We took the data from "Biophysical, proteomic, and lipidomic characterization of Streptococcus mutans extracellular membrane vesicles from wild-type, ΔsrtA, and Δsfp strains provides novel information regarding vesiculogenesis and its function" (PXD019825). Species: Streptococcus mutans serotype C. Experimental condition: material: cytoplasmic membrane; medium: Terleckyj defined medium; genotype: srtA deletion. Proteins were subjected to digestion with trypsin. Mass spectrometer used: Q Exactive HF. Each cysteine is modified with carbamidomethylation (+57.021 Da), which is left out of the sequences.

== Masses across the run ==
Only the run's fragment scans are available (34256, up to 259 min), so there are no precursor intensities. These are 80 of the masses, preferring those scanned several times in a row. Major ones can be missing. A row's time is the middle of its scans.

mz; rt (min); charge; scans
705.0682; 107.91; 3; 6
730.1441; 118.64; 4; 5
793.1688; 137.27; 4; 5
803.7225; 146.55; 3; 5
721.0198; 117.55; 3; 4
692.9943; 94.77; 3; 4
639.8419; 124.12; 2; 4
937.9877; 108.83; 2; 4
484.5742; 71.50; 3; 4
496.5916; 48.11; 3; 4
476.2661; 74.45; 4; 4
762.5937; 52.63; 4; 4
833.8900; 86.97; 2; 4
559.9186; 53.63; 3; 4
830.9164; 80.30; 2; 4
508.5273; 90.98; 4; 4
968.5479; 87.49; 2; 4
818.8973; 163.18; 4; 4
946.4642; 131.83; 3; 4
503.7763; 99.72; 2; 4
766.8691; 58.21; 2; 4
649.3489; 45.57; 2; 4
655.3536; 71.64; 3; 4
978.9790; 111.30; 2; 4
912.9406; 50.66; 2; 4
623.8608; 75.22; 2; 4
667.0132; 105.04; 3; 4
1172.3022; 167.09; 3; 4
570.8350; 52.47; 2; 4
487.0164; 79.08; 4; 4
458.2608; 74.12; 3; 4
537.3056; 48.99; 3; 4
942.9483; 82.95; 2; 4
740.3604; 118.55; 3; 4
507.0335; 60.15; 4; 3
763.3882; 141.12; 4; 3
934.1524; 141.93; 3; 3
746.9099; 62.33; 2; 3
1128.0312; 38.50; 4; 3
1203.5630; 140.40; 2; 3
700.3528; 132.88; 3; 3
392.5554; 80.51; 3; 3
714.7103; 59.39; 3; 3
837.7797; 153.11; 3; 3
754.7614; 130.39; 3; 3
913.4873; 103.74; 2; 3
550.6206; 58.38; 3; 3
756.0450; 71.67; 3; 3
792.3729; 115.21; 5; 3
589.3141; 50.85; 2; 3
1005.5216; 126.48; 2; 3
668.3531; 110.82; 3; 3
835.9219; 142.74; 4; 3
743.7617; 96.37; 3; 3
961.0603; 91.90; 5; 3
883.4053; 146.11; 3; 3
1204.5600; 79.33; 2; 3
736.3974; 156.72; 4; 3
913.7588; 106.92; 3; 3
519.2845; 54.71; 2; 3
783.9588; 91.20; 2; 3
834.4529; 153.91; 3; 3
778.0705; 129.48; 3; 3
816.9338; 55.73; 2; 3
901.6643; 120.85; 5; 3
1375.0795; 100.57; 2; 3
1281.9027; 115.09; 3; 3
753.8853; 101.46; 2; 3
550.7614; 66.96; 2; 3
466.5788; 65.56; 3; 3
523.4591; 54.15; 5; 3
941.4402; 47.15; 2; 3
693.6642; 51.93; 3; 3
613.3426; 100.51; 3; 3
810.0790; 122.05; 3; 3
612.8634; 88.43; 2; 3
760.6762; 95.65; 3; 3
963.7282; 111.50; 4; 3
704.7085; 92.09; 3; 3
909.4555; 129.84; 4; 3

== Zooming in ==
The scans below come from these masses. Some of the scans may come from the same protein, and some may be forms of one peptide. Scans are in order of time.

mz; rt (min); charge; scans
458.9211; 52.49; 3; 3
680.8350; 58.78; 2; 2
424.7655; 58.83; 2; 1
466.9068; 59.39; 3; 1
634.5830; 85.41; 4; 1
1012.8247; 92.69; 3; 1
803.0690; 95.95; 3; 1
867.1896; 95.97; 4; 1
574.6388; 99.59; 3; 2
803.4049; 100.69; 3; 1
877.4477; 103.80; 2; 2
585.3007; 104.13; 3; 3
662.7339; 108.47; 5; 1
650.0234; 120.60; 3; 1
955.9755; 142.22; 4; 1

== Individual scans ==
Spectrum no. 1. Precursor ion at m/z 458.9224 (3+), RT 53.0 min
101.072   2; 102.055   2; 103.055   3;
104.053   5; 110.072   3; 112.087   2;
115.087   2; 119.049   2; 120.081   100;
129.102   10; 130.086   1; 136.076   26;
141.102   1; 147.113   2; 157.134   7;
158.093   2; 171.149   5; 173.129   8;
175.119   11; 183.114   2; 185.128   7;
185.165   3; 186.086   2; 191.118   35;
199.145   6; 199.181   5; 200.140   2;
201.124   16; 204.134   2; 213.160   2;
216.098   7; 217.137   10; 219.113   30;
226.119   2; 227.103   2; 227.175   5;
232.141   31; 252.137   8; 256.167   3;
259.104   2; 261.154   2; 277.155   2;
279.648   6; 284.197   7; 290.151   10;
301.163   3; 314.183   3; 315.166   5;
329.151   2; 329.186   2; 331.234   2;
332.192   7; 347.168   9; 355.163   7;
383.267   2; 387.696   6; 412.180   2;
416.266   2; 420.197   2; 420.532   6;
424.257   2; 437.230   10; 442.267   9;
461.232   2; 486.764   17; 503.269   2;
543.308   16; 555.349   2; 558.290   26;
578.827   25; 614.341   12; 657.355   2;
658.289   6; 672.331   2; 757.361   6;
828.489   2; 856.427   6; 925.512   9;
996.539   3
Interpreted peaks:
* 147.113 = y1
* 204.134 = y2
* 332.192 = y3
* 461.232 = y4
* 558.290 = y5
* 279.648 = y5^2
* 657.355 = y6
* 329.186 = y6^2
* 227.175 = b2
* 442.267 = b4
* 555.349 = b5
* 129.102 = y1-18
* 130.086 = y1-17
* 314.183 = y3-18
* 315.166 = y3-17
* 424.257 = b4-18
* 199.181 = a2
* 101.072 = imm Q
* 102.055 = imm E
* 136.076 = imm Y
Candidate sequences:
1) IISQIYVPEQGK (fairly high)
From: ABC transporter ATP-binding protein (rgpDc, O82876)

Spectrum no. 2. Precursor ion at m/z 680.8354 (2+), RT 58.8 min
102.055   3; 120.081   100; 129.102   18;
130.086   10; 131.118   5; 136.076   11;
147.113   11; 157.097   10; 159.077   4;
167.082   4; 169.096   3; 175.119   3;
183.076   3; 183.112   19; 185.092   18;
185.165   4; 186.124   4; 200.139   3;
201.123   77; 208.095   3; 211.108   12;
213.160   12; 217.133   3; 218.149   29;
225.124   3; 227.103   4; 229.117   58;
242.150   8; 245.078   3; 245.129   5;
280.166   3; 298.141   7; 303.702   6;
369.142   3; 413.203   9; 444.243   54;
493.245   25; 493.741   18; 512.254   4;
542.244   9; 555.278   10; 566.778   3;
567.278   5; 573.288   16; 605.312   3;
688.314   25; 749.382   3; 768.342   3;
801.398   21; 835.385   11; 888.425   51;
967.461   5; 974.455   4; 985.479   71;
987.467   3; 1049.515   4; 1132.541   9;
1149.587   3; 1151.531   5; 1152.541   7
Interpreted peaks:
* 147.113 = y1
* 218.149 = y2
* 444.243 = y4
* 573.288 = y5
* 688.314 = y6
* 801.398 = y7
* 888.425 = y8
* 985.479 = y9
* 493.245 = y9^2
* 1132.541 = y10
* 566.778 = y10^2
* 229.117 = b2
* 129.102 = y1-18
* 130.086 = y1-17
* 200.139 = y2-18
* 555.278 = y5-18
* 967.461 = y9-18
* 211.108 = b2-18
* 102.055 = a1
* 201.123 = a2
* 157.097 = internal-PS-28
* 167.082 = internal-PS-18
* 185.092 = internal-PS
* 217.133 = internal-FP-28
* 227.103 = internal-EP
* 245.078 = internal-DE
* 245.129 = internal-FP
* 298.141 = internal-PEA
* 413.203 = internal-PSID
* 542.244 = internal-PSIDE
* 120.081 = imm F
Candidate sequences:
1) EVFPSIDEPEAK (high)
From: Aminopeptidase (pepN, Q8DU26)

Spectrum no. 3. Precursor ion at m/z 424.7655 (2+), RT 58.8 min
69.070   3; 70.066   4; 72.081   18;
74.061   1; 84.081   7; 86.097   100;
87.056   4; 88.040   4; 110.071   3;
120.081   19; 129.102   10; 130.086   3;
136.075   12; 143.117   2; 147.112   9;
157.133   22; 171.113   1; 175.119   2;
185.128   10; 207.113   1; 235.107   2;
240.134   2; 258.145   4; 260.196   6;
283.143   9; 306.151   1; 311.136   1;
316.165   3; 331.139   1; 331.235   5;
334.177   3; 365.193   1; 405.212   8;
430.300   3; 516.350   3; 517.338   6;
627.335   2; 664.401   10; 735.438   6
Interpreted peaks:
* 147.112 = y1
* 260.196 = y2
* 331.235 = y3
* 430.300 = y4
* 517.338 = y5
* 664.401 = y6
* 735.438 = y7
* 185.128 = b2
* 129.102 = y1-18
* 130.086 = y1-17
* 157.133 = a2
* 143.117 = internal-VA-28
* 171.113 = internal-VA
* 207.113 = internal-FS-28
* 235.107 = internal-FS
* 240.134 = internal-SVA-18
* 258.145 = internal-SVA
* 316.165 = internal-FSV-18
* 334.177 = internal-FSV
* 405.212 = internal-AFSV
* 72.081 = imm V
* 84.081 = imm K-17
* 86.097 = imm L/I
* 120.081 = imm F
Candidate sequences:
1) LAFSVAIK (high)
From: ABC transporter ATP-binding protein (rgpDc, O82876)

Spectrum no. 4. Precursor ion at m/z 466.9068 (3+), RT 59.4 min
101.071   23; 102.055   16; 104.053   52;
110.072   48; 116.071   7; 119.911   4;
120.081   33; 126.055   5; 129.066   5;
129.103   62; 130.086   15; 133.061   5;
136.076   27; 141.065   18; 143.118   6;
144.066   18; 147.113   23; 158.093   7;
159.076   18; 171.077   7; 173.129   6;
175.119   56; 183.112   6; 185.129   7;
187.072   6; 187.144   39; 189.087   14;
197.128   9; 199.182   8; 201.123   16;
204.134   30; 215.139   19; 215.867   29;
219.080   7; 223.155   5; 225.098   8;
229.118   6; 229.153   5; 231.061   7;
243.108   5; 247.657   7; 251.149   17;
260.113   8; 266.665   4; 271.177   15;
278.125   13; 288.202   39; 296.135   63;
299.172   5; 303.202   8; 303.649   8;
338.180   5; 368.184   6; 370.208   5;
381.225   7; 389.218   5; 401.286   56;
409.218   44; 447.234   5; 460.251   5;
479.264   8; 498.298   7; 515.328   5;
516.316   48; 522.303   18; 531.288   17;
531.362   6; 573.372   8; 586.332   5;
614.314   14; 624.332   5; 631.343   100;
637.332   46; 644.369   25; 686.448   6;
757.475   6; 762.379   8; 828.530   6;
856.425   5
Interpreted peaks: no assignments
Candidate sequences: not identified

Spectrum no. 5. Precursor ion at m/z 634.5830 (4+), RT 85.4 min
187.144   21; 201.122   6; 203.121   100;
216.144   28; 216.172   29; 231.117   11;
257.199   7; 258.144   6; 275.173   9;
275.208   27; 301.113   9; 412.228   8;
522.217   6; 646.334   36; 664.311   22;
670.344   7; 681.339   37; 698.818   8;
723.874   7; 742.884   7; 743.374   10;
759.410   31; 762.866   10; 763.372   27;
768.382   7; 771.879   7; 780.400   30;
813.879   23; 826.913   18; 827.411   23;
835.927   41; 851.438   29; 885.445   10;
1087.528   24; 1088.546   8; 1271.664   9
Interpreted peaks:
* 275.173 = y2
* 412.228 = y3
* 646.334 = y5
* 759.410 = y6
* 1271.664 = y11
* 681.339 = b6
* 780.400 = b7
* 851.438 = b8
* 258.144 = y2-17
* 203.121 = b3-18^2
* 664.311 = b6-17
* 763.372 = b7-17
* 201.122 = internal-IS
* 301.113 = internal-NGE
Candidate sequences:
1) KFFSGNVAINGEALDNVISFHQK (fairly high)
From: Aminopeptidase (pepN, Q8DU26)

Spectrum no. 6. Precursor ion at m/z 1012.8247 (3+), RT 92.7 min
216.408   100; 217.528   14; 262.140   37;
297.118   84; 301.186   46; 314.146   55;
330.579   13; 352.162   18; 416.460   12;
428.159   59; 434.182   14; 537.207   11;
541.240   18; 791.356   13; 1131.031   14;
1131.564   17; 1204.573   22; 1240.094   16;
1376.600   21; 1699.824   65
Interpreted peaks:
* 262.140 = y2
* 434.182 = y4
* 791.356 = y7
* 1376.600 = y12
* 1699.824 = y15
* 1131.031 = y21^2
* 1204.573 = y22^2
* 1240.094 = y23^2
* 314.146 = b3
* 297.118 = b3-17
* 428.159 = b4-17
* 541.240 = b5-17
Candidate sequences:
1) QGQMLAFSSATNTPIISINRDDLEGDDK (fairly high)
From: ABC transporter ATP-binding protein (rgpDc, O82876)

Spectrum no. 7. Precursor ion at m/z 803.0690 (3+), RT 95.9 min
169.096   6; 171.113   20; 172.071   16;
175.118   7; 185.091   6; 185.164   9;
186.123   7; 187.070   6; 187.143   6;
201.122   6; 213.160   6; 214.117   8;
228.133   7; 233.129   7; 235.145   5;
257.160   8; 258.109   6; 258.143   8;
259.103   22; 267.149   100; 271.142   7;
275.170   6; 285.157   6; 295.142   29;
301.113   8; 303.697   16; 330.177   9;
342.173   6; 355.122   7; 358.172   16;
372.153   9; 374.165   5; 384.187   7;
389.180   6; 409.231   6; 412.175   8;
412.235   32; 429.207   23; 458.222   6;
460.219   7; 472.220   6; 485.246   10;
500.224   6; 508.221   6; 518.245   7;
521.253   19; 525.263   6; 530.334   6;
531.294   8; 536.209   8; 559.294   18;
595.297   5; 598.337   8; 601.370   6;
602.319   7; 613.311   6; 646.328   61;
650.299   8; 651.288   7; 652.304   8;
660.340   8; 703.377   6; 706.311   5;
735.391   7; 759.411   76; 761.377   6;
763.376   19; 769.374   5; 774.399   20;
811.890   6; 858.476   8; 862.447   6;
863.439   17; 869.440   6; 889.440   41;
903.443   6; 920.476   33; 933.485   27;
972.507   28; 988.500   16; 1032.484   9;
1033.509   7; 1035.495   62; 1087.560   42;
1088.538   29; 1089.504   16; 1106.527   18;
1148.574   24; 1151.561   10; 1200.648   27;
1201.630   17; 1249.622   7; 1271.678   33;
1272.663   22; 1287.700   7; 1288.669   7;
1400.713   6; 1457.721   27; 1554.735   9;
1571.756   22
Compared with scan 5, this peptide measures about 128.12 Da lighter. Shared peaks include scan 5's y2, y3, y5, y6 and y11.
Interpreted peaks:
* 275.170 = y2
* 412.235 = y3
* 559.294 = y4
* 646.328 = y5
* 759.411 = y6
* 858.476 = y7
* 972.507 = y8
* 1087.560 = y9
* 1200.648 = y10
* 1271.678 = y11
* 1400.713 = y12
* 1457.721 = y13
* 1571.756 = y14
* 295.142 = b2
* 652.304 = b6
* 257.160 = y2-18
* 258.143 = y2-17
* 1554.735 = y14-17
* 869.440 = y16-18^2
* 536.209 = b5-17
* 706.311 = b7-17
* 267.149 = a2
* 258.109 = internal-GEA
* 259.103 = internal-SGN
* 301.113 = internal-NGE
* 342.173 = internal-GNVA
* 358.172 = internal-SGNV
* 485.246 = internal-ISFH
* 500.224 = internal-SFHQ
Candidate sequences:
1) FFSGNVAINGEALDNVISFHQK (high)
From: Aminopeptidase (pepN, Q8DU26)
Probably co-isolated: SKIIGIDLGTTNSAVAVLEGTESK (3+, m/z 801.77): y5 521.253, y6 650.299, y7 763.376, y8 862.447, y9 933.485

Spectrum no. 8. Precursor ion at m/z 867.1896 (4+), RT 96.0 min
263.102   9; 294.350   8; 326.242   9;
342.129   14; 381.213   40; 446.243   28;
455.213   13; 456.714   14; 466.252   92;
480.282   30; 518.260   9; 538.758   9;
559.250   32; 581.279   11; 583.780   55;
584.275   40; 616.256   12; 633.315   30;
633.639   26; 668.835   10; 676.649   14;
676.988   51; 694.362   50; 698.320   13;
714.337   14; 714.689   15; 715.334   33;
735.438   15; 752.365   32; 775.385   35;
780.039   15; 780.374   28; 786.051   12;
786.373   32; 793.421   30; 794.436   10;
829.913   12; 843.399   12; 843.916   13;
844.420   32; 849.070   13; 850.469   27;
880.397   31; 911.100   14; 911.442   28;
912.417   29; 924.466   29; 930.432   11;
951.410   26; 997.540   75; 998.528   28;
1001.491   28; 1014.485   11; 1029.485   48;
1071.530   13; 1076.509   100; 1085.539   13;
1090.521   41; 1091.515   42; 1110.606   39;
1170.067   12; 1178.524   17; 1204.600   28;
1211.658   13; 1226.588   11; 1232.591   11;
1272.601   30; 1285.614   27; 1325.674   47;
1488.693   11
Interpreted peaks:
* 381.213 = y3
* 480.282 = y4
* 735.438 = y7
* 850.469 = y8
* 997.540 = y9
* 1110.606 = y10
* 1211.658 = y11
* 559.250 = b5
* 616.256 = b6
* 715.334 = b7
* 843.399 = b8
* 930.432 = b9
* 1029.485 = b10
* 583.780 = b11^2
* 633.315 = b12^2
* 668.835 = b13^2
* 775.385 = b15^2
* 843.916 = b16^2
* 633.639 = b18^3
* 1014.485 = b19^2
* 676.649 = b19^3
* 714.337 = b20^3
* 752.365 = b21^3
* 786.051 = b22^3
* 911.100 = b25^3
* 698.320 = b7-17
* 912.417 = b9-18
* 456.714 = b9-18^2
* 1170.067 = b22-17^2
* 1226.588 = b23-17^2
* 263.102 = internal-FD
* 342.129 = internal-PDE
* 455.213 = internal-PDEI
* 911.442 = b25^3 M+1
Candidate sequences:
1) RDATDGVQSVHVAVNHPDEINTLFDAAIVYAK (high)
From: Aminopeptidase (pepN, Q8DU26)

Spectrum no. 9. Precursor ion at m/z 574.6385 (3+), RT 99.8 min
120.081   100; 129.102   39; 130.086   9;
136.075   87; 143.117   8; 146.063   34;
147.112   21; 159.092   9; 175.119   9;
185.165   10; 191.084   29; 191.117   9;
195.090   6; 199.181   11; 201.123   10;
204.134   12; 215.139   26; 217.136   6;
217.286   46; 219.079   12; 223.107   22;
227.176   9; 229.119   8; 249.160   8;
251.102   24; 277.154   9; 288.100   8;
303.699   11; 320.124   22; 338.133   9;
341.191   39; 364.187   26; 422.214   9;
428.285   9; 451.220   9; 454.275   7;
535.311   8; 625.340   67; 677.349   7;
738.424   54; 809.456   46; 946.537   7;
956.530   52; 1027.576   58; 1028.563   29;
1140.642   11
Interpreted peaks:
* 147.112 = y1
* 204.134 = y2
* 341.191 = y3
* 454.275 = y4
* 625.340 = y6
* 738.424 = y7
* 809.456 = y8
* 956.530 = y9
* 1027.576 = y10
* 1140.642 = y11
* 219.079 = b2
* 129.102 = y1-18
* 130.086 = y1-17
* 288.100 = b3-18
* 191.084 = a2
* 199.181 = internal-LL-28
* 223.107 = internal-SY-28
* 227.176 = internal-LL
* 249.160 = internal-YL-28
* 251.102 = internal-SY
* 277.154 = internal-YL
* 320.124 = internal-SSY-18
* 338.133 = internal-SSY
* 364.187 = internal-SYL
* 422.214 = internal-GNLH
* 451.220 = internal-SSYL
* 120.081 = imm F
* 136.075 = imm Y
Candidate sequences:
1) MSSYLLAFALGNLHGK (high)
From: Aminopeptidase (pepN, Q8DU26)

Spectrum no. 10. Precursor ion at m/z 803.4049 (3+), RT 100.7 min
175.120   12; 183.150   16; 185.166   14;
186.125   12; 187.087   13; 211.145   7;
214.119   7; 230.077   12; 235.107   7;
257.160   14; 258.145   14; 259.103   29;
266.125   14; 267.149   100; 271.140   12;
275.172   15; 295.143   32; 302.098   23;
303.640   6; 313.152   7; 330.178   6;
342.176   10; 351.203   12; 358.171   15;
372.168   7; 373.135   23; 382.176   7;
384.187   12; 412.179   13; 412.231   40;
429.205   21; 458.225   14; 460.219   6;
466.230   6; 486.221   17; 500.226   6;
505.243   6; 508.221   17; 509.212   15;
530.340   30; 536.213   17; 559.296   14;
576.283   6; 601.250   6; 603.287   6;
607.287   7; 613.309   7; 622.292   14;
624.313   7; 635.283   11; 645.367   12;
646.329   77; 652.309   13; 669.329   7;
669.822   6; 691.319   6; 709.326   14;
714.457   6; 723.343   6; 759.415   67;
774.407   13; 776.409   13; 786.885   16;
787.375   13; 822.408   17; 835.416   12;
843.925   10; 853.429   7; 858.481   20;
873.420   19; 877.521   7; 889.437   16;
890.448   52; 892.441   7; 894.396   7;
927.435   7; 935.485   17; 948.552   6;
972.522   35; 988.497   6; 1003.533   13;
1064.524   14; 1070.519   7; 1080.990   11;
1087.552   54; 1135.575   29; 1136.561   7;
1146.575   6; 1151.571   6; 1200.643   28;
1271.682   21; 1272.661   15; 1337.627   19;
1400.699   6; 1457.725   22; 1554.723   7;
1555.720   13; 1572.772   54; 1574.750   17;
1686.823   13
Against scan 7, the neutral mass is about 1.01 Da heavier. Recurring here: scan 7's y6, y7, y8, y9, y10, y11, y12 and y13. Moved by the same mass: that scan's y14 to 1572.772.
Interpreted peaks:
* 275.172 = y2
* 412.231 = y3
* 559.296 = y4
* 646.329 = y5
* 759.415 = y6
* 858.481 = y7
* 972.522 = y8
* 1087.552 = y9
* 1200.643 = y10
* 1271.682 = y11
* 1400.699 = y12
* 1457.725 = y13
* 1572.772 = y14
* 786.885 = y14^2
* 295.143 = b2
* 382.176 = b3
* 652.309 = b6
* 723.343 = b7
* 257.160 = y2-18
* 258.145 = y2-17
* 1070.519 = y9-17
* 1555.720 = y14-17
* 536.213 = b5-17
* 635.283 = b6-17
* 267.149 = a2
* 624.313 = a6
* 186.125 = internal-NV-28
* 214.119 = internal-NV
* 230.077 = internal-DN
* 235.107 = internal-FS
* 259.103 = internal-SGN
* 266.125 = internal-HQ
* 271.140 = internal-GNV
* 302.098 = internal-N[+0.9840]GE
* 342.176 = internal-GNVA
* 358.171 = internal-SGNV
* 372.168 = internal-SFH
* 373.135 = internal-N[+0.9840]GEA
* 500.226 = internal-SFHQ
Candidate sequences:
1) FFSGNVAIN[+0.9840]GEALDNVISFHQK (fairly high)
From: Aminopeptidase (pepN, Q8DU26)

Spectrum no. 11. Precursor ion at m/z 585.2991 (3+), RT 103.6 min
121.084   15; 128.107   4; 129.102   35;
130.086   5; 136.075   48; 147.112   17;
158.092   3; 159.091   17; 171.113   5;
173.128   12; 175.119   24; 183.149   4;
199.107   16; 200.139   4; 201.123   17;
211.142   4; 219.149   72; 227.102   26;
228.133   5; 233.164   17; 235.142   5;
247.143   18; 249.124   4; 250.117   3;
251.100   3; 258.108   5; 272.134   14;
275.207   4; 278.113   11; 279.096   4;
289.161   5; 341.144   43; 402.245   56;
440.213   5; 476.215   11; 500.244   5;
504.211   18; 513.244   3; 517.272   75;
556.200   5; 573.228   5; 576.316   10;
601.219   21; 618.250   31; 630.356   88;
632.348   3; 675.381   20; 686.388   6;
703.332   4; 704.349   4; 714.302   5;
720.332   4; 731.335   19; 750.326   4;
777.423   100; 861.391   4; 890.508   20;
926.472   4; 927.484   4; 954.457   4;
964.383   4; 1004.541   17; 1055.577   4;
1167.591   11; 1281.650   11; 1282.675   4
Interpreted peaks:
* 175.119 = y1
* 289.161 = y2
* 402.245 = y3
* 517.272 = y4
* 630.356 = y5
* 777.423 = y6
* 890.508 = y7
* 1004.541 = y8
* 1281.650 = y10
* 247.143 = b2
* 158.092 = y1-17
* 272.134 = y2-17
* 500.244 = y4-17
* 219.149 = a2
* 199.107 = internal-PE-28
* 200.139 = internal-NI-28
* 227.102 = internal-PE
* 228.133 = internal-NI
* 250.117 = internal-NY-28
* 278.113 = internal-NY
* 341.144 = internal-PEN
* 440.213 = internal-VPEN
* 504.211 = internal-PENY
* 618.250 = internal-PENYN
* 731.335 = internal-PENYNI
* 136.075 = imm Y
Candidate sequences:
1) FVPENYNIFLDINR (high)
From: Aminopeptidase (pepN, Q8DU26)

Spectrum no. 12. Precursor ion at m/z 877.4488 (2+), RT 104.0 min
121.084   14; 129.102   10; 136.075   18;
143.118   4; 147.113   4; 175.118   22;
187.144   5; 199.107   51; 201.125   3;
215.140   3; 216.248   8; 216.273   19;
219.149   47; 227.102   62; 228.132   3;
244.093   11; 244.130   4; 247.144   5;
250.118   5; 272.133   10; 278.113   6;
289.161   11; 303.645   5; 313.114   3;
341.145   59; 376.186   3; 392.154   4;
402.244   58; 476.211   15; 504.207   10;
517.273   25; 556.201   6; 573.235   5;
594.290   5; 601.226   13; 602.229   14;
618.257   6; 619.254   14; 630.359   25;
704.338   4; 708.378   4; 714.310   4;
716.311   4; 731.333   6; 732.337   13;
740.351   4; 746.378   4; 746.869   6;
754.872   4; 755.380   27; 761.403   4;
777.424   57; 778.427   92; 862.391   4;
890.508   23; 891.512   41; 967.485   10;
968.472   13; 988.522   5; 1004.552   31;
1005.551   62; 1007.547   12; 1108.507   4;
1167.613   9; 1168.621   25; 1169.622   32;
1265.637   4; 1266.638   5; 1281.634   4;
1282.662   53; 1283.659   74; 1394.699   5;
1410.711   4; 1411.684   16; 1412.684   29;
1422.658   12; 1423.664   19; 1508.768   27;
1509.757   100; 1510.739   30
The same neutral mass as scan 11, at another charge and at about the same time. The peaks in common include that scan's y1, y2, y3, y4, y5, y6, y7 and y8.
Interpreted peaks:
* 175.118 = y1
* 289.161 = y2
* 402.244 = y3
* 517.273 = y4
* 630.359 = y5
* 777.424 = y6
* 890.508 = y7
* 1004.552 = y8
* 1167.613 = y9
* 1410.711 = y11
* 247.144 = b2
* 272.133 = y2-17
* 732.337 = b6-18
* 219.149 = a2
* 341.145 = internal-PEN
* 376.186 = internal-FLD
* 392.154 = internal-NYN
* 504.207 = internal-PENY
* 731.333 = internal-PENYNI
* 136.075 = imm Y
Candidate sequences:
1) FVPENYNIFLDINR (high)
From: Aminopeptidase (pepN, Q8DU26)

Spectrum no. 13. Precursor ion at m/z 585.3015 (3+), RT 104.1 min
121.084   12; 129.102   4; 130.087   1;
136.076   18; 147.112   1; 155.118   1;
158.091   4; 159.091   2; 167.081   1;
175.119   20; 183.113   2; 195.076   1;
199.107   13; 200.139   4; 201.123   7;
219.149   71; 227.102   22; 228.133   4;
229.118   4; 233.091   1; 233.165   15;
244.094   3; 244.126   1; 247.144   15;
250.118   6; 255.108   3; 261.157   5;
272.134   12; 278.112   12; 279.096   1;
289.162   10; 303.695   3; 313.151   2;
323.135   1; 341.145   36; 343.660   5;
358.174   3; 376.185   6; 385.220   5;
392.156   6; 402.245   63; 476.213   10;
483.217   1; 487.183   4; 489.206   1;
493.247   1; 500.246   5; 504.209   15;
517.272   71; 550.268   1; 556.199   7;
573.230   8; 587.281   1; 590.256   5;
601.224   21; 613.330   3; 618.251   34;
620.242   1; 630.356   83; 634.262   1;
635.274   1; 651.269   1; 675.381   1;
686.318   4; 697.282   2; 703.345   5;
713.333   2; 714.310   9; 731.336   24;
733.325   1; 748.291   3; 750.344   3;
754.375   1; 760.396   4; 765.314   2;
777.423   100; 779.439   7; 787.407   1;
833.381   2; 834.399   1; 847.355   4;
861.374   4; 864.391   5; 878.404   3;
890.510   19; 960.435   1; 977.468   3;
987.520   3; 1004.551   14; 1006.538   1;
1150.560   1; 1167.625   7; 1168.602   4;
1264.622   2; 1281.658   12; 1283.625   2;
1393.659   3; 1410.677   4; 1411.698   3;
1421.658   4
The same neutral mass as scan 12, at another charge and at about the same time. Shared peaks include that scan's y1, y2, y3, y4, y5, y6, y7 and y8.
Interpreted peaks:
* 175.119 = y1
* 289.162 = y2
* 402.245 = y3
* 517.272 = y4
* 630.356 = y5
* 777.423 = y6
* 890.510 = y7
* 1004.551 = y8
* 1281.658 = y10
* 754.375 = y12^2
* 247.144 = b2
* 587.281 = b5
* 750.344 = b6
* 864.391 = b7
* 977.468 = b8
* 158.091 = y1-17
* 272.134 = y2-17
* 385.220 = y3-17
* 500.246 = y4-17
* 613.330 = y5-17
* 760.396 = y6-17
* 987.520 = y8-17
* 1264.622 = y10-17
* 733.325 = b6-17
* 847.355 = b7-17
* 960.435 = b8-17
* 219.149 = a2
* 199.107 = internal-PE-28
* 200.139 = internal-NI-28
* 201.123 = internal-LD-28
* 227.102 = internal-PE
* 228.133 = internal-NI
* 229.118 = internal-LD
* 233.165 = internal-IF-28
* 244.094 = internal-EN
* 250.118 = internal-NY-28
* 261.157 = internal-IF
* 278.112 = internal-NY
* 323.135 = internal-PEN-18
* 341.145 = internal-PEN
* 376.185 = internal-FLD
* 392.156 = internal-NYN
* 504.209 = internal-PENY
* 618.251 = internal-PENYN
* 731.336 = internal-PENYNI
* 136.076 = imm Y
Candidate sequences:
1) FVPENYNIFLDINR (high)
From: Aminopeptidase (pepN, Q8DU26)

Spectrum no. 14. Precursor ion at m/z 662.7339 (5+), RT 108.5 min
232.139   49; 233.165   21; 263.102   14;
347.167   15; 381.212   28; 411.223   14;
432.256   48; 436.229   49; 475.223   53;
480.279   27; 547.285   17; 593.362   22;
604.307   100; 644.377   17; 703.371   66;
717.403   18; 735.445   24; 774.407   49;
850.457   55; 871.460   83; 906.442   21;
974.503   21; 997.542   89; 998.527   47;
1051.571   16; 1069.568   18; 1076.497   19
Relative to scan 8, the neutral mass is about 156.10 Da lighter. The peaks in common include scan 8's y3, y4, y7, y8 and y9.
Interpreted peaks:
* 381.212 = y3
* 480.279 = y4
* 593.362 = y5
* 735.445 = y7
* 850.457 = y8
* 997.542 = y9
* 906.442 = b26^3
Candidate sequences:
1) DATDGVQSVHVAVNHPDEINTLFDAAIVYAK (low)
From: Aminopeptidase (pepN, Q8DU26), if the peptide is right

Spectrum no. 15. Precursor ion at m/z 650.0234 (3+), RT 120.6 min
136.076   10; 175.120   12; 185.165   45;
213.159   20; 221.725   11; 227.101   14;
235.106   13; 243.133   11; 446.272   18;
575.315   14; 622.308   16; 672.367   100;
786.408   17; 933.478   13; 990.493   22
Interpreted peaks:
* 175.120 = y1
* 446.272 = y4
* 575.315 = y5
* 672.367 = y6
* 786.408 = y7
* 933.478 = y8
* 990.493 = y9
* 213.159 = b2
* 185.165 = a2
* 227.101 = internal-PE
* 235.106 = internal-SF
* 243.133 = internal-IE
Candidate sequences:
1) LVSFIELGVGFNPELTGR (fairly high)
From: ABC transporter ATP-binding protein (rgpDc, O82876)

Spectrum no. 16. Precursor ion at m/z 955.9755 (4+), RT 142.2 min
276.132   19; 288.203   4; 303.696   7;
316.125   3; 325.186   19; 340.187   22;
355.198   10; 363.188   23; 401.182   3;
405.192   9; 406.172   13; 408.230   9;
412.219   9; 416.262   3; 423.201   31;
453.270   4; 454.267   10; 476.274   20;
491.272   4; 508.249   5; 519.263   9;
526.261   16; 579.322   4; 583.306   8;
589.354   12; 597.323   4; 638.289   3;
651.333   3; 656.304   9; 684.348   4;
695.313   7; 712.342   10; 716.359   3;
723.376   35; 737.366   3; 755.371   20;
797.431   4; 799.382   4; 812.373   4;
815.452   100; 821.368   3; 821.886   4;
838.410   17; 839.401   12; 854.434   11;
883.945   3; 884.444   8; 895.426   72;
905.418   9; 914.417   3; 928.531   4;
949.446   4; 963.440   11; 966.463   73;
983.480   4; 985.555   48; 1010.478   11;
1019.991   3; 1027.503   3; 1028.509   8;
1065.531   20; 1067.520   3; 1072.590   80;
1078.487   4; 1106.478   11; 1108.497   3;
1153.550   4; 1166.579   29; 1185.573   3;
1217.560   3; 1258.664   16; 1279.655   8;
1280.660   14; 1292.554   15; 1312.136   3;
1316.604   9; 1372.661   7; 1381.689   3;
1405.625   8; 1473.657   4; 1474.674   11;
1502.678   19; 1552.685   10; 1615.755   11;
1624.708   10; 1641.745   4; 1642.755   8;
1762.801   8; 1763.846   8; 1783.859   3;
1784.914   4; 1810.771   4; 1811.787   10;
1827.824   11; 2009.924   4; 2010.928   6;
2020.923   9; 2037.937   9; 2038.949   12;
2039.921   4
Interpreted peaks:
* 363.188 = y3
* 476.274 = y4
* 589.354 = y5
* 815.452 = y7
* 408.230 = y7^2
* 928.531 = y8
* 985.555 = y9
* 1072.590 = y10
* 1258.664 = y11
* 276.132 = b2
* 423.201 = b3
* 1641.745 = b13
* 821.368 = b13^2
* 1827.824 = b14
* 914.417 = b14^2
* 2037.937 = b16
* 797.431 = y7-18
* 883.945 = y16-17^2
* 405.192 = b3-18
* 406.172 = b3-17
* 519.263 = b4-17
* 1624.708 = b13-17
* 812.373 = b13-18^2
* 905.418 = b14-18^2
* 2020.923 = b16-17
* 1010.478 = b16-18^2
* 316.125 = internal-NSN
* 325.186 = internal-PLN
* 340.187 = internal-LPE
* 355.198 = internal-SGLP
* 412.219 = internal-PLNS
* 453.270 = internal-LPEI
* 526.261 = internal-PLNSN
* 712.342 = internal-PLNSNW
* 2038.949 = b16 M+1
Candidate sequences:
1) QFFIGEYEDQDRLWPIPLNSNWSGLPEILSEK (fairly high)
From: Aminopeptidase (pepN, Q8DU26)

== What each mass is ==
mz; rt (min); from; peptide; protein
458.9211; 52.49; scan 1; IISQIYVPEQGK; rgpDc
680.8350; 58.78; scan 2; EVFPSIDEPEAK; pepN
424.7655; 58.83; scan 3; LAFSVAIK; rgpDc
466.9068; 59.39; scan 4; unknown; -
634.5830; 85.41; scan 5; KFFSGNVAINGEALDNVISFHQK; pepN
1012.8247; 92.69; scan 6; QGQMLAFSSATNTPIISINRDDLEGDDK; rgpDc
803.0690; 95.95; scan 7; FFSGNVAINGEALDNVISFHQK; pepN
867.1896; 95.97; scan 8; RDATDGVQSVHVAVNHPDEINTLFDAAIVYAK; pepN
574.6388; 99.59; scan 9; MSSYLLAFALGNLHGK; pepN
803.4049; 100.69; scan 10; FFSGNVAIN[+0.9840]GEALDNVISFHQK; pepN
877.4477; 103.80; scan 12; FVPENYNIFLDINR; pepN
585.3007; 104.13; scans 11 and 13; FVPENYNIFLDINR; pepN
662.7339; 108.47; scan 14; DATDGVQSVHVAVNHPDEINTLFDAAIVYAK (uncertain); pepN, if the peptide is right
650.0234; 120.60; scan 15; LVSFIELGVGFNPELTGR; rgpDc
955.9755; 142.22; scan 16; QFFIGEYEDQDRLWPIPLNSNWSGLPEILSEK; pepN

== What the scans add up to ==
- Scans 1, 3, 6 and 15: 4 peptides of ABC transporter ATP-binding protein (rgpDc, O82876). These scans cover residues 76-87, 94-111, 160-167 and 359-386 of its 405 residues.
- Scans 2, 5, 7, 8, 9, 10, 11, 12, 13 and 16: 7 peptides of Aminopeptidase (pepN, Q8DU26). These scans cover residues 11-24, 27-49, 127-138, 181-196, 350-381 and 462-493 of its 849 residues. Scan 14 may belong here too.